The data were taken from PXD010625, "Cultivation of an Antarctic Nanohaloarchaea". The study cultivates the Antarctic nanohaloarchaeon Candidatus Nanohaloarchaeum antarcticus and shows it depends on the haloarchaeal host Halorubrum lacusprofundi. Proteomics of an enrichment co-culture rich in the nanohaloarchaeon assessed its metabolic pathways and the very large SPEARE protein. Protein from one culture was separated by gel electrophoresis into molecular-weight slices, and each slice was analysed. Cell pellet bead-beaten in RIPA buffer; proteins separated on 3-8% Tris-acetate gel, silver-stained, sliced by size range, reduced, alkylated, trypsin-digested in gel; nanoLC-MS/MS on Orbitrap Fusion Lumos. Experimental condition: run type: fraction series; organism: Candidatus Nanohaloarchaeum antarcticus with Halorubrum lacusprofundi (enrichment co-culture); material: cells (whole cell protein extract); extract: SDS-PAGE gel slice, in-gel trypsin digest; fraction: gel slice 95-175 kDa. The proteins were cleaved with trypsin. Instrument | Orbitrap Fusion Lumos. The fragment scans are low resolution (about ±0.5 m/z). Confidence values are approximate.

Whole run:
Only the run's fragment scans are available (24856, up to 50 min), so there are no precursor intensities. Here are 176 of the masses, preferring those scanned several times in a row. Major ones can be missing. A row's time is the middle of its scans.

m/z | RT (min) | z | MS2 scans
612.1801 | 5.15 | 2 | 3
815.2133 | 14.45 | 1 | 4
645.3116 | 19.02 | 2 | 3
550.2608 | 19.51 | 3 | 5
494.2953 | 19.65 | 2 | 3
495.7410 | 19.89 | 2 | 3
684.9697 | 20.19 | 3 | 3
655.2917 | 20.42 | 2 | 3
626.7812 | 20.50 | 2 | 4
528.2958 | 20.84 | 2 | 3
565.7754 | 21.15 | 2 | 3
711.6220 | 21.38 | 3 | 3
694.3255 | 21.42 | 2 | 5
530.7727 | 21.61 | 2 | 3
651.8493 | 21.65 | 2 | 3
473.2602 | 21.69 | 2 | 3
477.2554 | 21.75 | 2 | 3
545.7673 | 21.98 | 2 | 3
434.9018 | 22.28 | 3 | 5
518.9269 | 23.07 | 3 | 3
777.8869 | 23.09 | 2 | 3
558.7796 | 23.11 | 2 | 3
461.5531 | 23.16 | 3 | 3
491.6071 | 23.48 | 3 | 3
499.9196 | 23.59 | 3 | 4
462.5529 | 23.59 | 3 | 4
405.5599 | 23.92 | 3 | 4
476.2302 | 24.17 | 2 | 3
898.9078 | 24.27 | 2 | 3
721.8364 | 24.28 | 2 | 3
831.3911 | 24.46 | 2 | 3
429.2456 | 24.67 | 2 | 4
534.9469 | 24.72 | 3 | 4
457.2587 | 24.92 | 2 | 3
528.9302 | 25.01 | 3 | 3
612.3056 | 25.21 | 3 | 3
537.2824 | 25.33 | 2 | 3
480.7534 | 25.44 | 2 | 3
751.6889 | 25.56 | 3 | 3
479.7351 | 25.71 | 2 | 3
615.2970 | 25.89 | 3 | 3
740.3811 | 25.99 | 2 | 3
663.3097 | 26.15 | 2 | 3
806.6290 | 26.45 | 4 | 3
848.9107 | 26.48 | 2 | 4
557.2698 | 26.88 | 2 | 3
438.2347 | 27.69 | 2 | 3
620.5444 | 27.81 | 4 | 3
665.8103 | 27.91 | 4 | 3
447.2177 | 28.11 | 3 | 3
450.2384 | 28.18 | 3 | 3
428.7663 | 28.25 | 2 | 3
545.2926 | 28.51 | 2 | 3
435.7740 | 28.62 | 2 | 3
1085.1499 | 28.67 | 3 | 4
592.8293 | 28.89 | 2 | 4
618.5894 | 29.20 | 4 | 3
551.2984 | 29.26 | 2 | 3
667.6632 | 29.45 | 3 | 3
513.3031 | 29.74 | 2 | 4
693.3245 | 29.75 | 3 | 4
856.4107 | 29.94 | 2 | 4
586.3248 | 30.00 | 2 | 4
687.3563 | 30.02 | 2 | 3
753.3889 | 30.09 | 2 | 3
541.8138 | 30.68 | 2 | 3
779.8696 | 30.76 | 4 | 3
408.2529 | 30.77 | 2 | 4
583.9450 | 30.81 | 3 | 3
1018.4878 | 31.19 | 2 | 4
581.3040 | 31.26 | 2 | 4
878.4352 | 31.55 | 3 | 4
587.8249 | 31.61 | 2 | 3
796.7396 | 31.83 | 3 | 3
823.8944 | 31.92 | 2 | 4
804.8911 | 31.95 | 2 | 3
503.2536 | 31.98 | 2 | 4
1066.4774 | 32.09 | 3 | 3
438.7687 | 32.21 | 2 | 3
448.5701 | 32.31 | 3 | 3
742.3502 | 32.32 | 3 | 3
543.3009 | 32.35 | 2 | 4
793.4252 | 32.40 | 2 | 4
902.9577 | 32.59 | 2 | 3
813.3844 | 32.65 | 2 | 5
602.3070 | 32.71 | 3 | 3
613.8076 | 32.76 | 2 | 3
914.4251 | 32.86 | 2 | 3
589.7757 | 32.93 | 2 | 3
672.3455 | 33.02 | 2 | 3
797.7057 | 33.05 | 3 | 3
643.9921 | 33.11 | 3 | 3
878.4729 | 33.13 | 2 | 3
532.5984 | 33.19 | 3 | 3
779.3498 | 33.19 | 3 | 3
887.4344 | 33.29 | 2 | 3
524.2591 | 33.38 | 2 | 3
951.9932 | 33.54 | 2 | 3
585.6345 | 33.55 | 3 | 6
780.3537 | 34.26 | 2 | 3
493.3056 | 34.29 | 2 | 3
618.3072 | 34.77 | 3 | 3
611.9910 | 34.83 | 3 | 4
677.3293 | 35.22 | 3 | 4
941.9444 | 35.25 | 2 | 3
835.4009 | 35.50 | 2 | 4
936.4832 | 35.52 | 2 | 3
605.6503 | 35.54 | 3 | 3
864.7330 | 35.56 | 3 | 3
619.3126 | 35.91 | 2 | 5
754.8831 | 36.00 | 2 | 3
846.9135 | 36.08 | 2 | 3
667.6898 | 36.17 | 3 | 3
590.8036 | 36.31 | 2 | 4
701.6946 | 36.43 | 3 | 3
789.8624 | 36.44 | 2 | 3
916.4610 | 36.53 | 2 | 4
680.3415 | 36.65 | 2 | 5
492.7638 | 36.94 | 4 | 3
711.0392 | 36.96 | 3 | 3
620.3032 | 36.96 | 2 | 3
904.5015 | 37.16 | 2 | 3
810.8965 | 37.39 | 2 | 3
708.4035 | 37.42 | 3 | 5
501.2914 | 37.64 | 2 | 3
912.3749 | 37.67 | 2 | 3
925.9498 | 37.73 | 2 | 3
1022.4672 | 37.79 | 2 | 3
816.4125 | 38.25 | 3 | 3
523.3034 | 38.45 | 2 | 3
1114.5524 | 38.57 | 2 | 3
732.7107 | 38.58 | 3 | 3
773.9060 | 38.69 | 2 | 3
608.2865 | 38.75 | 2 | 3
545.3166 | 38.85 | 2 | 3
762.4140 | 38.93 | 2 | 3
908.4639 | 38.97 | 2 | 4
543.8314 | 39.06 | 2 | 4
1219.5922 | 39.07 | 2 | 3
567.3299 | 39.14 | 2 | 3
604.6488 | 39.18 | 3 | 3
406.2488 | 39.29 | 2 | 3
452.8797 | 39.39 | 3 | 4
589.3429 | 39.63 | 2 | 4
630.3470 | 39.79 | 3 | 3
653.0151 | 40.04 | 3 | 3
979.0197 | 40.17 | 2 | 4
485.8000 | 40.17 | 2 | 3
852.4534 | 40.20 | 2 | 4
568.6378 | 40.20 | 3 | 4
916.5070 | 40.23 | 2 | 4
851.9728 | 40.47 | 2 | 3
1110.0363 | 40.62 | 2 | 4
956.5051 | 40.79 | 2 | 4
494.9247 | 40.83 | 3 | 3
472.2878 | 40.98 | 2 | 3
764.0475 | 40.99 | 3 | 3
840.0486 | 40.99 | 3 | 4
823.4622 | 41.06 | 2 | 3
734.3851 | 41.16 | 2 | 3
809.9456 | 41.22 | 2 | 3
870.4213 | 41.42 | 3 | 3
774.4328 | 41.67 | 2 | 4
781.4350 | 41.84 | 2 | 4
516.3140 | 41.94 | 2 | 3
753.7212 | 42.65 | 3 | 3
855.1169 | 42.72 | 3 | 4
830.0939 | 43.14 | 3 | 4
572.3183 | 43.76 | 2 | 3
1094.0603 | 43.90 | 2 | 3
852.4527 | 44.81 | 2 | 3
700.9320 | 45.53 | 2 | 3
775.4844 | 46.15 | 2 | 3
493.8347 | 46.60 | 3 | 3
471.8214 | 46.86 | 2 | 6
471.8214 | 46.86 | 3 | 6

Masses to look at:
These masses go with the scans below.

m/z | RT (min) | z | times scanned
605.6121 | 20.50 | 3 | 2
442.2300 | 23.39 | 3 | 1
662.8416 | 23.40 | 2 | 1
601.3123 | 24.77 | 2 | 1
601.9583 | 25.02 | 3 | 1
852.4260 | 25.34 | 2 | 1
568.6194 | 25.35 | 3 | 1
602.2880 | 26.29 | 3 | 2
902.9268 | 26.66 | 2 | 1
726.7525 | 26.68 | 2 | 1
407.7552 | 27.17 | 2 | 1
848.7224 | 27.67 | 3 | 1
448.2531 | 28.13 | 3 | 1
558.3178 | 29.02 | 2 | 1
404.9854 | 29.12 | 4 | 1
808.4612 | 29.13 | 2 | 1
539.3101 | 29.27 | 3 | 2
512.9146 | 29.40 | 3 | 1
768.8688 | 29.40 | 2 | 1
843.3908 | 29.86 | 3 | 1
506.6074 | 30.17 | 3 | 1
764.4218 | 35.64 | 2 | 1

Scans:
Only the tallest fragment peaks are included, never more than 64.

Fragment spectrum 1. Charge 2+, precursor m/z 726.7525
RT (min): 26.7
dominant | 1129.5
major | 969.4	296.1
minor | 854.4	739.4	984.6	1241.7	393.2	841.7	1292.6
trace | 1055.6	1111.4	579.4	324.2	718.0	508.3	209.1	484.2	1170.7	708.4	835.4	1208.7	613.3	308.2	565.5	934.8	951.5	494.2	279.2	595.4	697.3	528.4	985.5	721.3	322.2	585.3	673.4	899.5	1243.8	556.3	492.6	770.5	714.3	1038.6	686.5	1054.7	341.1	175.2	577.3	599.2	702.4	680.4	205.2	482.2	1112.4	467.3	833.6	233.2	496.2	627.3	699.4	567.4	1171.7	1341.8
Putative peptide: C[Carbamidomethyl]YC[Carbamidomethyl]DDC[Carbamidomethyl]ADAFR
How sure: 99%
Interpreted peaks: 175.2: y1 | 296.1: a2 | 322.2: y2 | 324.2: b2 | 393.2: y3 | 484.2: b3 | 508.3: y4 | 565.5: y9(2+) | 579.4: y5 | 599.2: b4 | 714.3: b5 | 718.0: p-H2O(2+) | 721.3: y6-H2O | 739.4: y6 | 854.4: y7 | 951.5: y8-H2O | 969.4: y8 | 1111.4: y9-H2O | 1129.5: y9 | 1292.6: y10

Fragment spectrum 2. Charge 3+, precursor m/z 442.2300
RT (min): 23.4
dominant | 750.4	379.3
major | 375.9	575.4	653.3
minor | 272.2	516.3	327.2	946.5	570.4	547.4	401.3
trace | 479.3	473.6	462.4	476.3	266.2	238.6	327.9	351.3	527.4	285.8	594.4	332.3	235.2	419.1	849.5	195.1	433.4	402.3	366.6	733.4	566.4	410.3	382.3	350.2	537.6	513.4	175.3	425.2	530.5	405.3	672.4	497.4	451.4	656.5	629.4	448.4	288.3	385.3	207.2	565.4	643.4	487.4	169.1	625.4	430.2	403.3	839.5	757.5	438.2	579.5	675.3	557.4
Putative peptide: HGALPVPHDEPR
How sure: 99%
Interpreted peaks: 175.3: y1 | 195.1: b2 | 266.2: b3 | 272.2: y2 | 288.3: b6(2+) | 327.2: y5(2+) | 375.9: y6(2+) | 379.3: b4 | 401.3: y3 | 405.3: b8(2+) | 425.2: y7(2+) | 473.6: y8(2+) | 476.3: b5 | 516.3: y4 | 527.4: b10(2+) | 547.4: a6 | 575.4: b6 | 594.4: y11(2+) | 653.3: y5 | 672.4: b7 | 750.4: y6 | 849.5: y7 | 946.5: y8

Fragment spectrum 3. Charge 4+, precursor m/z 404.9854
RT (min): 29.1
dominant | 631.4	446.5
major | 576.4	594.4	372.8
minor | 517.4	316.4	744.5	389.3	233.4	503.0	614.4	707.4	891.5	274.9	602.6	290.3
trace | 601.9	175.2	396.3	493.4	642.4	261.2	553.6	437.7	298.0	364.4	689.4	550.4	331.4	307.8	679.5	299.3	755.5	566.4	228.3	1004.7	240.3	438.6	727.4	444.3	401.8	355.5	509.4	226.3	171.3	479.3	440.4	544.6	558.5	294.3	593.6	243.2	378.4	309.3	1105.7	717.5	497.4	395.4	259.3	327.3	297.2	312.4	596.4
Putative peptide: EGVKPTLFINKVDR selected as M+1
How sure: 99%
Interpreted peaks: 175.2: y1 | 259.3: y4(2+) | 290.3: y2 | 316.4: y5(2+) | 372.8: y6(2+) | 389.3: y3 | 396.3: b4-H2O | 446.5: y7(2+) | 493.4: b9(2+) or b5-H2O | 503.0: y8(2+) | 517.4: y4 | 550.4: b10(2+) | 553.6: y9(2+) | 594.4: b6-H2O | 601.9: y10(2+) | 614.4: y5-NH3 or b11(2+) | 631.4: y5 | 707.4: b7-H2O | 744.5: y6 | 891.5: y7 | 1004.7: y8 | 1105.7: y9

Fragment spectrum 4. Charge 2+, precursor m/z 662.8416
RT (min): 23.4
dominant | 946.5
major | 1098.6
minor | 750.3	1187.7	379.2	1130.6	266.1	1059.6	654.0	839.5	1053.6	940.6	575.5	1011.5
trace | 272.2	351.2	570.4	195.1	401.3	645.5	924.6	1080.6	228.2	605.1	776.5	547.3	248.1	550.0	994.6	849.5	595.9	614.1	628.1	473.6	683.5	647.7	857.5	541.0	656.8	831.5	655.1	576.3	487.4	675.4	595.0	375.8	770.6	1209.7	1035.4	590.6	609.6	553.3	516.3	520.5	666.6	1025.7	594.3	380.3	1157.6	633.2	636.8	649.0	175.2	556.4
The same neutral mass as scan 2, in a different charge state and at about the same time. Shared peaks include that scan's y2, y3, y4, y6, y6(2+), y7, y8 and y11(2+).
Putative peptide: HGALPVPHDEPR
How sure: 99%
Interpreted peaks: 175.2: y1 | 195.1: b2 | 248.1: b3-H2O | 266.1: b3 | 272.2: y2 | 351.2: a4 | 375.8: y6(2+) | 379.2: b4 | 380.3: b4 13C | 401.3: y3 | 516.3: y4 | 575.5: b6 | 576.3: b6 13C | 594.3: y11(2+) | 654.0: p-H2O(2+) | 750.3: y6 | 831.5: y7-H2O | 849.5: y7 | 924.6: b9 | 946.5: y8 | 1025.7: a10 | 1053.6: b10 | 1059.6: y9 | 1130.6: y10 | 1187.7: y11

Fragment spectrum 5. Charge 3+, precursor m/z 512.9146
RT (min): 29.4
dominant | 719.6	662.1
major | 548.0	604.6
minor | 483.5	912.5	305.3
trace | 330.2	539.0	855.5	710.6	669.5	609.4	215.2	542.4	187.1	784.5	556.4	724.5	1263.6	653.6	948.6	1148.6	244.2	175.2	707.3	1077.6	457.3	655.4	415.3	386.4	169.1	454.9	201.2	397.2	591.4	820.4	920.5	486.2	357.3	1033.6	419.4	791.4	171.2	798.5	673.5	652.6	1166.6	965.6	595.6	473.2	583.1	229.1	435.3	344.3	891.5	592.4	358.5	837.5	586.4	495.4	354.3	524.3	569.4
Putative peptide: VDDIEGALDYRDR
How sure: 99%
Interpreted peaks: 175.2: y1 | 187.1: a2 | 215.2: b2 | 305.3: y4(2+) | 330.2: b3 | 415.3: a4 | 454.9: y7(2+) | 483.5: y8(2+) | 539.0: y9-H2O(2+) | 548.0: y9(2+) | 591.4: y4-H2O | 604.6: y10(2+) | 609.4: y4 | 662.1: y11(2+) | 707.3: y5-NH3 | 710.6: y12-H2O(2+) | 719.6: y12(2+) | 724.5: y5 | 820.4: y6-NH3 | 837.5: y6 | 948.6: y8-NH3 | 1077.6: y9-NH3

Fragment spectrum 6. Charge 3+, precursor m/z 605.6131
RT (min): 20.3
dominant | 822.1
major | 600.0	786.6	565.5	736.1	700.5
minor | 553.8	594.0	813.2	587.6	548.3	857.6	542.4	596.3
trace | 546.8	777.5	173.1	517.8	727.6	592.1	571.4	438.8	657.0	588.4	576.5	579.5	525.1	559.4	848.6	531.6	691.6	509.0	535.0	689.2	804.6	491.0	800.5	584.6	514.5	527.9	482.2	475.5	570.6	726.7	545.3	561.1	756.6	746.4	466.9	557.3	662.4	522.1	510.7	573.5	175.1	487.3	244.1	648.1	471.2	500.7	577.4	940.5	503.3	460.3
Putative peptide: TAATASENHDDIERER
How sure: 99%
Interpreted peaks: 173.1: b2 | 175.1: y1 | 244.1: b3 | 460.3: y3 | 503.3: b6 | 548.3: b11-H2O(2+) or y14(3+) | 557.3: b11(2+) | 600.0: p-H2O(3+) | 657.0: y10(2+) | 700.5: y11(2+) | 736.1: y12(2+) | 746.4: b8 | 777.5: y13-H2O(2+) | 786.6: y13(2+) | 813.2: y14-H2O(2+) or y14-NH3(2+) | 822.1: y14(2+) | 857.6: y15(2+)

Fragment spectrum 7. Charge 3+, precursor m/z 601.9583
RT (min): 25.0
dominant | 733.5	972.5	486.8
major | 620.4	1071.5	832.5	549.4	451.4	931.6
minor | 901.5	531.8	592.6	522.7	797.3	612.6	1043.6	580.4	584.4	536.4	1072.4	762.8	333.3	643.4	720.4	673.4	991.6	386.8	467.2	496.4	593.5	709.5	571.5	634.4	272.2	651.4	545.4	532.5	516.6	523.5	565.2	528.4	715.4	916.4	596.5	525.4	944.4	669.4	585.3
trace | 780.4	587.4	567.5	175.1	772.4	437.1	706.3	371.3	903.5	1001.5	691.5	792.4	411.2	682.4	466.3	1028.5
Putative peptide: RHYADEEAVLATDGTR
How sure: 99%
Interpreted peaks: 175.1: y1 | 333.3: y3 | 386.8: b6(2+) | 451.4: b7(2+) | 486.8: b8(2+) | 528.4: b4 | 536.4: b9(2+) | 549.4: y5 | 620.4: y6 | 643.4: b5 | 715.4: y7-H2O | 733.5: y7 | 772.4: b6 | 832.5: y8 | 901.5: b7 | 903.5: y9 | 972.5: b8 | 1071.5: b9 | 1072.4: b9 13C

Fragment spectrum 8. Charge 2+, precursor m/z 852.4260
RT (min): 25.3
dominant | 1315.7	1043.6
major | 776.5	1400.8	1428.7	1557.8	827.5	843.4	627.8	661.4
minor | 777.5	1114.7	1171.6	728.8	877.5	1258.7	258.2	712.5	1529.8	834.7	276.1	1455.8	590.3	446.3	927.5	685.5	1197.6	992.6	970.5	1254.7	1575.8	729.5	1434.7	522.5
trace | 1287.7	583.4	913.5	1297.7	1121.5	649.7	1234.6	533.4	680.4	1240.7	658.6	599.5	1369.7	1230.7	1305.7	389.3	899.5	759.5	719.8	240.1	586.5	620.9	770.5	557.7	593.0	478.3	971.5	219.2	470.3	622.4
Putative peptide: IREALEDTDAGSGIEK
How sure: 99%
Interpreted peaks: 258.2: y2-H2O | 276.1: y2 | 389.3: y3 | 446.3: y4 | 470.3: b4 | 522.5: b9(2+) | 533.4: y5 | 583.4: b5 | 586.5: b11(2+) | 590.3: y6 | 658.6: b13(2+) | 661.4: y7 | 712.5: b6 | 759.5: y8-NH3 | 776.5: y8 | 777.5: y8 13C | 827.5: b7 | 843.4: p-H2O(2+) | 877.5: y9 | 992.6: y10 | 1043.6: b9 | 1114.7: b10 | 1121.5: y11 | 1171.6: b11 | 1230.7: a12 | 1234.6: y12 | 1240.7: b12-H2O | 1258.7: b12 | 1287.7: y13-H2O or a13 | 1297.7: b13-H2O | 1305.7: y13 | 1315.7: b13 | 1400.8: a14 | 1428.7: b14 | 1434.7: y14 | 1529.8: a15 | 1557.8: b15

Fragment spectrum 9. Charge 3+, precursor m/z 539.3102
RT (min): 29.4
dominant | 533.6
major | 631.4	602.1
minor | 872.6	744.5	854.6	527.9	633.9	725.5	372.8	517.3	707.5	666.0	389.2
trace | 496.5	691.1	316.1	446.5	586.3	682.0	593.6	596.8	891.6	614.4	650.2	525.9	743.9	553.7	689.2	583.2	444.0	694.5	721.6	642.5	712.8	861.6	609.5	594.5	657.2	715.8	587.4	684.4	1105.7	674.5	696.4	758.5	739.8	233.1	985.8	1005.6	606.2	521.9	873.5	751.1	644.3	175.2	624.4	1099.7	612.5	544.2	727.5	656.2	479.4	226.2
Putative peptide: EGVKPTLFINKVDR
How sure: 99%
Interpreted peaks: 175.2: y1 | 372.8: y6(2+) | 389.2: y3 | 446.5: y7(2+) | 496.5: y13(3+) | 517.3: y4 | 533.6: p-H2O(3+) | 602.1: y10(2+) | 612.5: b6 | 631.4: y5 | 666.0: y11(2+) | 721.6: b13(2+) | 725.5: b7 | 744.5: y6 | 854.6: b8-H2O | 872.6: b8 | 873.5: b8 13C | 891.6: y7 | 1099.7: b10 | 1105.7: y9

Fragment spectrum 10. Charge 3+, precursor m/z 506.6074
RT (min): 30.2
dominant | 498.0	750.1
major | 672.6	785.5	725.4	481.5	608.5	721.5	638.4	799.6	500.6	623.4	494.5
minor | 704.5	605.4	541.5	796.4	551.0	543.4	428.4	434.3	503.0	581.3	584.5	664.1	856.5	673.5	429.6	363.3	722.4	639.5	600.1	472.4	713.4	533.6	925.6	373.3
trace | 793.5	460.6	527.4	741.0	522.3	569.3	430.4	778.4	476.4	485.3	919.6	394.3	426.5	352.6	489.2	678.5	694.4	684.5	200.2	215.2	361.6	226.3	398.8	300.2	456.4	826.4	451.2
Putative peptide: THVLATVASGFASTR
How sure: 99%
Interpreted peaks: 226.3: b4(2+) | 363.3: y3 | 398.8: y8(2+) | 434.3: y4 | 451.2: b4 | 500.6: p-H2O(3+) | 522.3: b5 | 569.3: b12-H2O(2+) | 581.3: y5 | 605.4: b6-H2O | 623.4: b6 | 638.4: y6 | 639.5: y6 13C | 672.6: b14(2+) | 704.5: b7-H2O | 725.4: y7 | 778.4: y8-H2O | 793.5: b8 | 796.4: y8 | 919.6: b10-H2O

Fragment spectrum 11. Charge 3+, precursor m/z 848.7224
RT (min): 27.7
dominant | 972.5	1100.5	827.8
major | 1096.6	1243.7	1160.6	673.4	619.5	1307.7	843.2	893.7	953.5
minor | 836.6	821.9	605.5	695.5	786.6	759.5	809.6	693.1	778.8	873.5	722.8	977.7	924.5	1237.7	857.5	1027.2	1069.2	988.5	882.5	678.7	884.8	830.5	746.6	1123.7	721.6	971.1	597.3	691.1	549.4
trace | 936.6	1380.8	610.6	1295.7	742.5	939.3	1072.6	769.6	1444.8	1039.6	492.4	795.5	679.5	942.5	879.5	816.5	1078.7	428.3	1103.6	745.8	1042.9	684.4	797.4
Putative peptide: ARDSAGDIADQHFGDDNPAVVM[Oxidation]AR
How sure: 99%
Interpreted peaks: 492.4: y4 | 619.5: b12(2+) | 673.4: b7 | 693.1: b13(2+) | 721.6: b14(2+) | 722.8: y13(2+) | 742.5: y7-NH3 | 759.5: y7 | 836.6: b16(2+) | 843.2: p-H2O(3+) | 857.5: b9 | 873.5: y8 | 893.7: b17(2+) | 936.6: y17(2+) | 972.5: b10 | 977.7: b19(2+) | 988.5: y9 | 1027.2: b20(2+) | 1072.6: a11 | 1100.5: b11 | 1103.6: y10 | 1160.6: y11 | 1237.7: b12 | 1307.7: y12 | 1444.8: y13

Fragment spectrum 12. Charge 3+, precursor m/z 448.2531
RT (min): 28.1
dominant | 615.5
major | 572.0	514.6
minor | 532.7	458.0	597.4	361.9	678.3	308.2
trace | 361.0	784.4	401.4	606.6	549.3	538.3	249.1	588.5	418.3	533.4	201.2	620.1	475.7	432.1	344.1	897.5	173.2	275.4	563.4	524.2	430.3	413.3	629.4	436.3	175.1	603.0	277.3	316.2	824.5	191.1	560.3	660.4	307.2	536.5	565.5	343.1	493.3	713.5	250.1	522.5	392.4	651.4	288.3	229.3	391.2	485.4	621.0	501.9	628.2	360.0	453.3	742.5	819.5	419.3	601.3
Putative peptide: LSDLIADRVNAR
How sure: 99%
Interpreted peaks: 173.2: a2 | 175.1: y1 | 201.2: b2 | 308.2: y5(2+) | 316.2: b3 | 401.4: y7(2+) | 458.0: y8(2+) | 514.6: y9(2+) | 572.0: y10(2+) | 597.4: y5-H2O | 606.6: y11-H2O(2+) | 615.5: y11(2+) or y5 | 784.4: y7-NH3

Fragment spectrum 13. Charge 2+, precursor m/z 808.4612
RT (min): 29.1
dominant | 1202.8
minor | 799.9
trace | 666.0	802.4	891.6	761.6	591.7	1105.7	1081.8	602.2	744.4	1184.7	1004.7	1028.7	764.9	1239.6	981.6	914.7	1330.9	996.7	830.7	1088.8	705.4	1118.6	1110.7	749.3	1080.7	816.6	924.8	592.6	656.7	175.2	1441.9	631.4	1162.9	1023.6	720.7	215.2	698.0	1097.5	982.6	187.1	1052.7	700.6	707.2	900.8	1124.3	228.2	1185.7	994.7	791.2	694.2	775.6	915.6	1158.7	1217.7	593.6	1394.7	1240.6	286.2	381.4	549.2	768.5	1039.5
Same neutral mass as scan 9, in a different charge state and at about the same time. Shared peaks include that scan's y1, y5, y6, y7, y9 and y11(2+).
Putative peptide: EGVKPTLFINKVDR
How sure: 99%
Interpreted peaks: 175.2: y1 | 286.2: b3 | 631.4: y5 | 666.0: y11(2+) | 744.4: y6 | 799.9: p-H2O(2+) | 891.6: y7 | 1004.7: y8 | 1081.8: b10-H2O | 1105.7: y9 | 1184.7: y10-H2O | 1202.8: y10 | 1330.9: y11 | 1441.9: b13

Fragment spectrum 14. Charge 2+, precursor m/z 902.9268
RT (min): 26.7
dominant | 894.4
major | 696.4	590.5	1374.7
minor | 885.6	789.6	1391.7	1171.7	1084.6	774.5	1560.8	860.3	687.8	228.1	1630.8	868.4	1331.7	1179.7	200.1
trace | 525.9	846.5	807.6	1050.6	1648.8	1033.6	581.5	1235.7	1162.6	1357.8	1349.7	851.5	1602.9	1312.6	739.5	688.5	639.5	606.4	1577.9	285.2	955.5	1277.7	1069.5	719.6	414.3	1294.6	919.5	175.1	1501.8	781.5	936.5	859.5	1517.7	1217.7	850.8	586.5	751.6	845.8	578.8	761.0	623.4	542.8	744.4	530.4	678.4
Putative peptide: NLGEPDENEALYRER
How sure: 99%
Interpreted peaks: 175.1: y1 | 200.1: a2 | 228.1: b2 | 285.2: b3 | 414.3: b4 | 525.9: y8(2+) | 581.5: y9-H2O(2+) | 590.5: y9(2+) | 606.4: y4-NH3 | 623.4: y4 | 696.4: y11(2+) | 719.6: y5-NH3 | 761.0: y12(2+) | 789.6: y13(2+) | 807.6: y6 | 851.5: b8-H2O | 894.4: p-H2O(2+) | 919.5: y7-NH3 | 936.5: y7 | 1033.6: y8-NH3 | 1050.6: y8 | 1069.5: b10 | 1162.6: y9-NH3 | 1179.7: y9 | 1277.7: y10-NH3 | 1294.6: y10 | 1374.7: y11-NH3 | 1391.7: y11 | 1501.8: b13 | 1560.8: y13-NH3 | 1577.9: y13 | 1602.9: a14 | 1630.8: b14

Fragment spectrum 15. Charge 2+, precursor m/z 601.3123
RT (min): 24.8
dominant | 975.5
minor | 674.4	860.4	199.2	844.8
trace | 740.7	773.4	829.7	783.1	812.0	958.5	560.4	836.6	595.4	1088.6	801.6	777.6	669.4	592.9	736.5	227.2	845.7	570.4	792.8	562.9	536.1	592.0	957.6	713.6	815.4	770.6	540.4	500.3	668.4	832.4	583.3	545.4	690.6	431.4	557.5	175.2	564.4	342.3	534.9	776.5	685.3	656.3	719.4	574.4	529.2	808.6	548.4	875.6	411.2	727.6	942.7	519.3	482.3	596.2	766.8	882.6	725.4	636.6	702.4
Putative peptide: LIDSVNENAAR
How sure: 99%
Interpreted peaks: 175.2: y1 | 199.2: a2 | 227.2: b2 | 342.3: b3 | 411.2: b4-H2O | 500.3: a5 | 656.3: y6-H2O | 674.4: y6 | 773.4: y7 | 860.4: y8 | 957.6: y9-H2O | 958.5: y9-NH3 | 975.5: y9 | 1088.6: y10

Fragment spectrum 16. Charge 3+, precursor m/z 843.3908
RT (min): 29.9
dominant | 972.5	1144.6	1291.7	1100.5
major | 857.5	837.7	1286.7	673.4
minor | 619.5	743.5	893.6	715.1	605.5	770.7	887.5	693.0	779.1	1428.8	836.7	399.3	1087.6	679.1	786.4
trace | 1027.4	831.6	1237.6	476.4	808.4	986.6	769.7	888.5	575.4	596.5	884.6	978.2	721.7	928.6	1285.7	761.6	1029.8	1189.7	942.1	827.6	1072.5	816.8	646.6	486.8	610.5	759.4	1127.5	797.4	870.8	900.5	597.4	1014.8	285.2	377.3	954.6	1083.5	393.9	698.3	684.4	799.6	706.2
Relative to scan 11, the neutral mass is about 15.99 Da lighter. The peaks in common include scan 11's b7, b11, b12, b12(2+), b13(2+), b14(2+), b17(2+) and b20(2+). Shifted by that mass: that scan's y4 to 476.4, y7 to 743.5, y10 to 1087.6, y11 to 1144.6, y12 to 1291.7.
Putative peptide: ARDSAGDIADQHFGDDNPAVVMAR
How sure: 99%
Interpreted peaks: 377.3: y3 | 393.9: b8(2+) | 476.4: y4 | 575.4: y5 | 610.5: b12-H2O(2+) | 619.5: b12(2+) | 673.4: b7 | 693.0: b13(2+) | 715.1: y13(2+) | 721.7: b14(2+) | 743.5: y7 | 779.1: y14(2+) or b15(2+) | 786.4: b8 | 836.7: y15(2+) or b16(2+) | 837.7: p-H2O(3+) | 857.5: y8 or b9 | 893.6: b17(2+) | 928.6: y17(2+) | 942.1: b18(2+) | 972.5: b10 or y9 | 1027.4: b20(2+) | 1072.5: a11 | 1083.5: b11-NH3 | 1087.6: y10 | 1100.5: b11 | 1127.5: y11-NH3 | 1144.6: y11 | 1237.6: b12 | 1291.7: y12 | 1428.8: y13

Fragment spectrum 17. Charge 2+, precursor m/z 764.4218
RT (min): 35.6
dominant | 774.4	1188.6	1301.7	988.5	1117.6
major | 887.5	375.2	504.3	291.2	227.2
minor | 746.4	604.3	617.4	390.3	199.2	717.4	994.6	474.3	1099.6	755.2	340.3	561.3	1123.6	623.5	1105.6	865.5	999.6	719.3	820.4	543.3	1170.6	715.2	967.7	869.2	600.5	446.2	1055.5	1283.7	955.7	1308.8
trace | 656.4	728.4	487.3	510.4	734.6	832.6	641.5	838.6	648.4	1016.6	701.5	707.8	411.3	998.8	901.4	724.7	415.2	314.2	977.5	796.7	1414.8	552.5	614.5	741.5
Putative peptide: ILLAETLGINEGER
How sure: 99%
Interpreted peaks: 199.2: a2 | 227.2: b2 | 340.3: b3 | 411.3: b4 | 604.3: y5 | 623.5: b6-H2O | 641.5: b6 | 717.4: y6 | 774.4: y7 | 887.5: y8 | 988.5: y9 | 1099.6: y10-H2O | 1117.6: y10 | 1170.6: y11-H2O | 1188.6: y11 | 1283.7: y12-H2O | 1301.7: y12 | 1414.8: y13

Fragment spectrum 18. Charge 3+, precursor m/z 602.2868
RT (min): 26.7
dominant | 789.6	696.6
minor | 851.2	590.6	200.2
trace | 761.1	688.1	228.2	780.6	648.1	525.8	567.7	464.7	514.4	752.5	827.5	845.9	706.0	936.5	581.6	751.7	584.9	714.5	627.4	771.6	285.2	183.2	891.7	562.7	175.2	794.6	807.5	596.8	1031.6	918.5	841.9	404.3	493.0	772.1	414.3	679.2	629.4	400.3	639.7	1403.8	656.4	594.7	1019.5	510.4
Same neutral mass as scan 14, in a different charge state and at about the same time. The peaks in common include that scan's b2, y7, y8(2+), y9(2+), y11(2+), y12(2+) and y13(2+).
Putative peptide: NLGEPDENEALYRER
How sure: 99%
Interpreted peaks: 200.2: a2 | 228.2: b2 | 464.7: y11(3+) | 525.8: y8(2+) | 590.6: y9(2+) | 648.1: y10(2+) | 696.6: y11(2+) | 761.1: y12(2+) | 789.6: y13(2+) | 845.9: y14(2+) | 851.2: b8-H2O | 936.5: y7

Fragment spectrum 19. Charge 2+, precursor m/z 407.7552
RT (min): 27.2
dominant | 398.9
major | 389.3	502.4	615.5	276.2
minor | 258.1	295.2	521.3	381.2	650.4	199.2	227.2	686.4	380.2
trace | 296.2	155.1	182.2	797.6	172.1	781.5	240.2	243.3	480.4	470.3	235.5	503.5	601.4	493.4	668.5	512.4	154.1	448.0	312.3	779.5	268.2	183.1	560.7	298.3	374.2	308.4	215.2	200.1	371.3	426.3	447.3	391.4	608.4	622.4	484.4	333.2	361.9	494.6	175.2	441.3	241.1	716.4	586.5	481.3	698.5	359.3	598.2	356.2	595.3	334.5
Putative peptide: QALIIEK
How sure: 95%
Interpreted peaks: 172.1: a2 | 182.2: b2-H2O | 200.1: b2 | 258.1: y2-H2O | 276.2: y2 | 295.2: b3-H2O | 371.3: y3-H2O | 389.3: y3 | 398.9: p-H2O(2+) | 426.3: b4 | 484.4: y4-H2O | 502.4: y4 | 503.5: y4 13C | 521.3: b5-H2O | 615.5: y5 | 650.4: b6-H2O | 686.4: y6

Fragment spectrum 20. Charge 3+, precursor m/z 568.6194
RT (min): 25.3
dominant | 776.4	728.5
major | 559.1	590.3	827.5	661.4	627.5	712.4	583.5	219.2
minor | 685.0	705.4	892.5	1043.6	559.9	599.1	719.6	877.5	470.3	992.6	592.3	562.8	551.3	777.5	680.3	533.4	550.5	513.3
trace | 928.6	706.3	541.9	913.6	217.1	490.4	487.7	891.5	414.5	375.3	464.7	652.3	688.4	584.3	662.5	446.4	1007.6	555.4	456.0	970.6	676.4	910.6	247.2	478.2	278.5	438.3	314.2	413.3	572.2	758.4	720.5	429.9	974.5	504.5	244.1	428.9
Same neutral mass as scan 8, in a different charge state and at about the same time. Shared peaks include that scan's b9, y4, y5, y6, y7, y8, y9 and y10.
Putative peptide: IREALEDTDAGSGIEK
How sure: 99%
Interpreted peaks: 414.5: b7(2+) | 446.4: y4 | 464.7: b8(2+) | 470.3: b4 | 513.3: b9-H2O(2+) | 533.4: y5 | 555.4: a5 | 562.8: p-H2O(3+) | 583.5: b5 | 584.3: b5 13C | 590.3: y6 | 661.4: y7 | 662.5: y7 13C | 712.4: b6 | 758.4: y8-H2O | 776.4: y8 | 777.5: y8 13C | 827.5: b7 | 877.5: y9 | 910.6: b8-H2O | 928.6: b8 | 974.5: y10-H2O | 992.6: y10 | 1043.6: b9

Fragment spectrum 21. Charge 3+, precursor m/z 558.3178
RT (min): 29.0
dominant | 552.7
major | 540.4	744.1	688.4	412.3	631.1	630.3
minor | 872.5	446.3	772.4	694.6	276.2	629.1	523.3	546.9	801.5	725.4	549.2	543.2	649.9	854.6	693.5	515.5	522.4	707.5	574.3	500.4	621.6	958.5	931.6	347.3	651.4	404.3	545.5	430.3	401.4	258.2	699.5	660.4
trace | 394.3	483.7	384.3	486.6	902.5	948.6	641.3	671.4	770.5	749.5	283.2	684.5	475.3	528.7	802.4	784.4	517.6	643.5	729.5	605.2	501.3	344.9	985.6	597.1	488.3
Against scan 9, the neutral mass is about 57.02 Da heavier. Recurring here: that scan's b7 and b8. Moved by the same mass, divided by the ion's charge: scan 9's y3 to 446.3, y4 to 574.3, y5 to 688.4, y6 to 801.5, y6(2+) to 401.4.
Putative peptide: EGVKPTLFINKVD[Carbamidomethyl]R
How sure: 85%
Interpreted peaks: 258.2: a3 | 344.9: y5(2+) | 347.3: y2 | 401.4: y6(2+) | 446.3: y3 | 552.7: p-H2O(3+) | 574.3: y4 | 630.3: y10(2+) | 671.4: y5-NH3 | 688.4: y5 | 694.6: y11(2+) | 725.4: b7 | 744.1: y12(2+) | 772.4: y13(2+) | 784.4: y6-NH3 | 801.5: y6 | 802.4: y6 13C | 872.5: b8 | 948.6: y7 | 985.6: b9

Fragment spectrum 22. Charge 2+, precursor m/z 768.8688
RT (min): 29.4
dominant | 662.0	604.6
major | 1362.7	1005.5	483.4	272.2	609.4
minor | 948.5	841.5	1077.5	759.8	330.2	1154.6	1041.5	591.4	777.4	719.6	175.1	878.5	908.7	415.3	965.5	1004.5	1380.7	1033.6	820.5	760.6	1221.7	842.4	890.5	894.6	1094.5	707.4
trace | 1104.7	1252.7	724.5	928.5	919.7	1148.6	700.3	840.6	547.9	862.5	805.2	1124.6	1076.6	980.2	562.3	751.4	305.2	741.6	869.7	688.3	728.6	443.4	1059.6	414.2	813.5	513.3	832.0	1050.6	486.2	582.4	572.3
Same neutral mass as scan 5, at another charge and at about the same time. Shared peaks include scan 5's y1, y4, y5, y8(2+), y9(2+), y10(2+), y11(2+) and y12(2+).
Putative peptide: VDDIEGALDYRDR
How sure: 99%
Interpreted peaks: 175.1: y1 | 272.2: y2-H2O | 330.2: b3 | 415.3: a4 | 443.4: b4 | 483.4: y8(2+) | 547.9: y9(2+) | 572.3: b5 | 591.4: y4-H2O | 604.6: y10(2+) | 609.4: y4 | 662.0: y11(2+) | 700.3: b7 | 707.4: y5-NH3 | 719.6: y12(2+) | 724.5: y5 | 759.8: p-H2O(2+) | 813.5: b8 | 820.5: y6-NH3 | 890.5: y7-H2O | 928.5: b9 | 948.5: y8-NH3 | 965.5: y8 | 1076.6: y9-H2O | 1077.5: y9-NH3 | 1094.5: y9 | 1362.7: b12

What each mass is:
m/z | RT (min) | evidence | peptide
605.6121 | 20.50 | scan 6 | TAATASENHDDIERER
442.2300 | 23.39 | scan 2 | HGALPVPHDEPR
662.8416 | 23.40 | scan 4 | HGALPVPHDEPR
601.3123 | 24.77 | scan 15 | LIDSVNENAAR
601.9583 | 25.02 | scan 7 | RHYADEEAVLATDGTR
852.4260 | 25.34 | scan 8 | IREALEDTDAGSGIEK
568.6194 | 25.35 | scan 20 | IREALEDTDAGSGIEK
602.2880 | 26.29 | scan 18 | NLGEPDENEALYRER
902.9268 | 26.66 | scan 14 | NLGEPDENEALYRER
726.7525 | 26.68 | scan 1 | C[Carbamidomethyl]YC[Carbamidomethyl]DDC[Carbamidomethyl]ADAFR
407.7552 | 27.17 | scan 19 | QALIIEK
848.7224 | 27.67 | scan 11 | ARDSAGDIADQHFGDDNPAVVM[Oxidation]AR
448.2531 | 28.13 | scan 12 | LSDLIADRVNAR
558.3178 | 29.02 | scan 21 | EGVKPTLFINKVD[Carbamidomethyl]R
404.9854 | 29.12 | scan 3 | EGVKPTLFINKVDR selected as M+1
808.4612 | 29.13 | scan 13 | EGVKPTLFINKVDR
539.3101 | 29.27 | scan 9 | EGVKPTLFINKVDR
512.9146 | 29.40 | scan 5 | VDDIEGALDYRDR
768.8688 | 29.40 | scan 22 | VDDIEGALDYRDR
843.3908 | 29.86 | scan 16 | ARDSAGDIADQHFGDDNPAVVMAR
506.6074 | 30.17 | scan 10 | THVLATVASGFASTR
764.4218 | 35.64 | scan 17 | ILLAETLGINEGER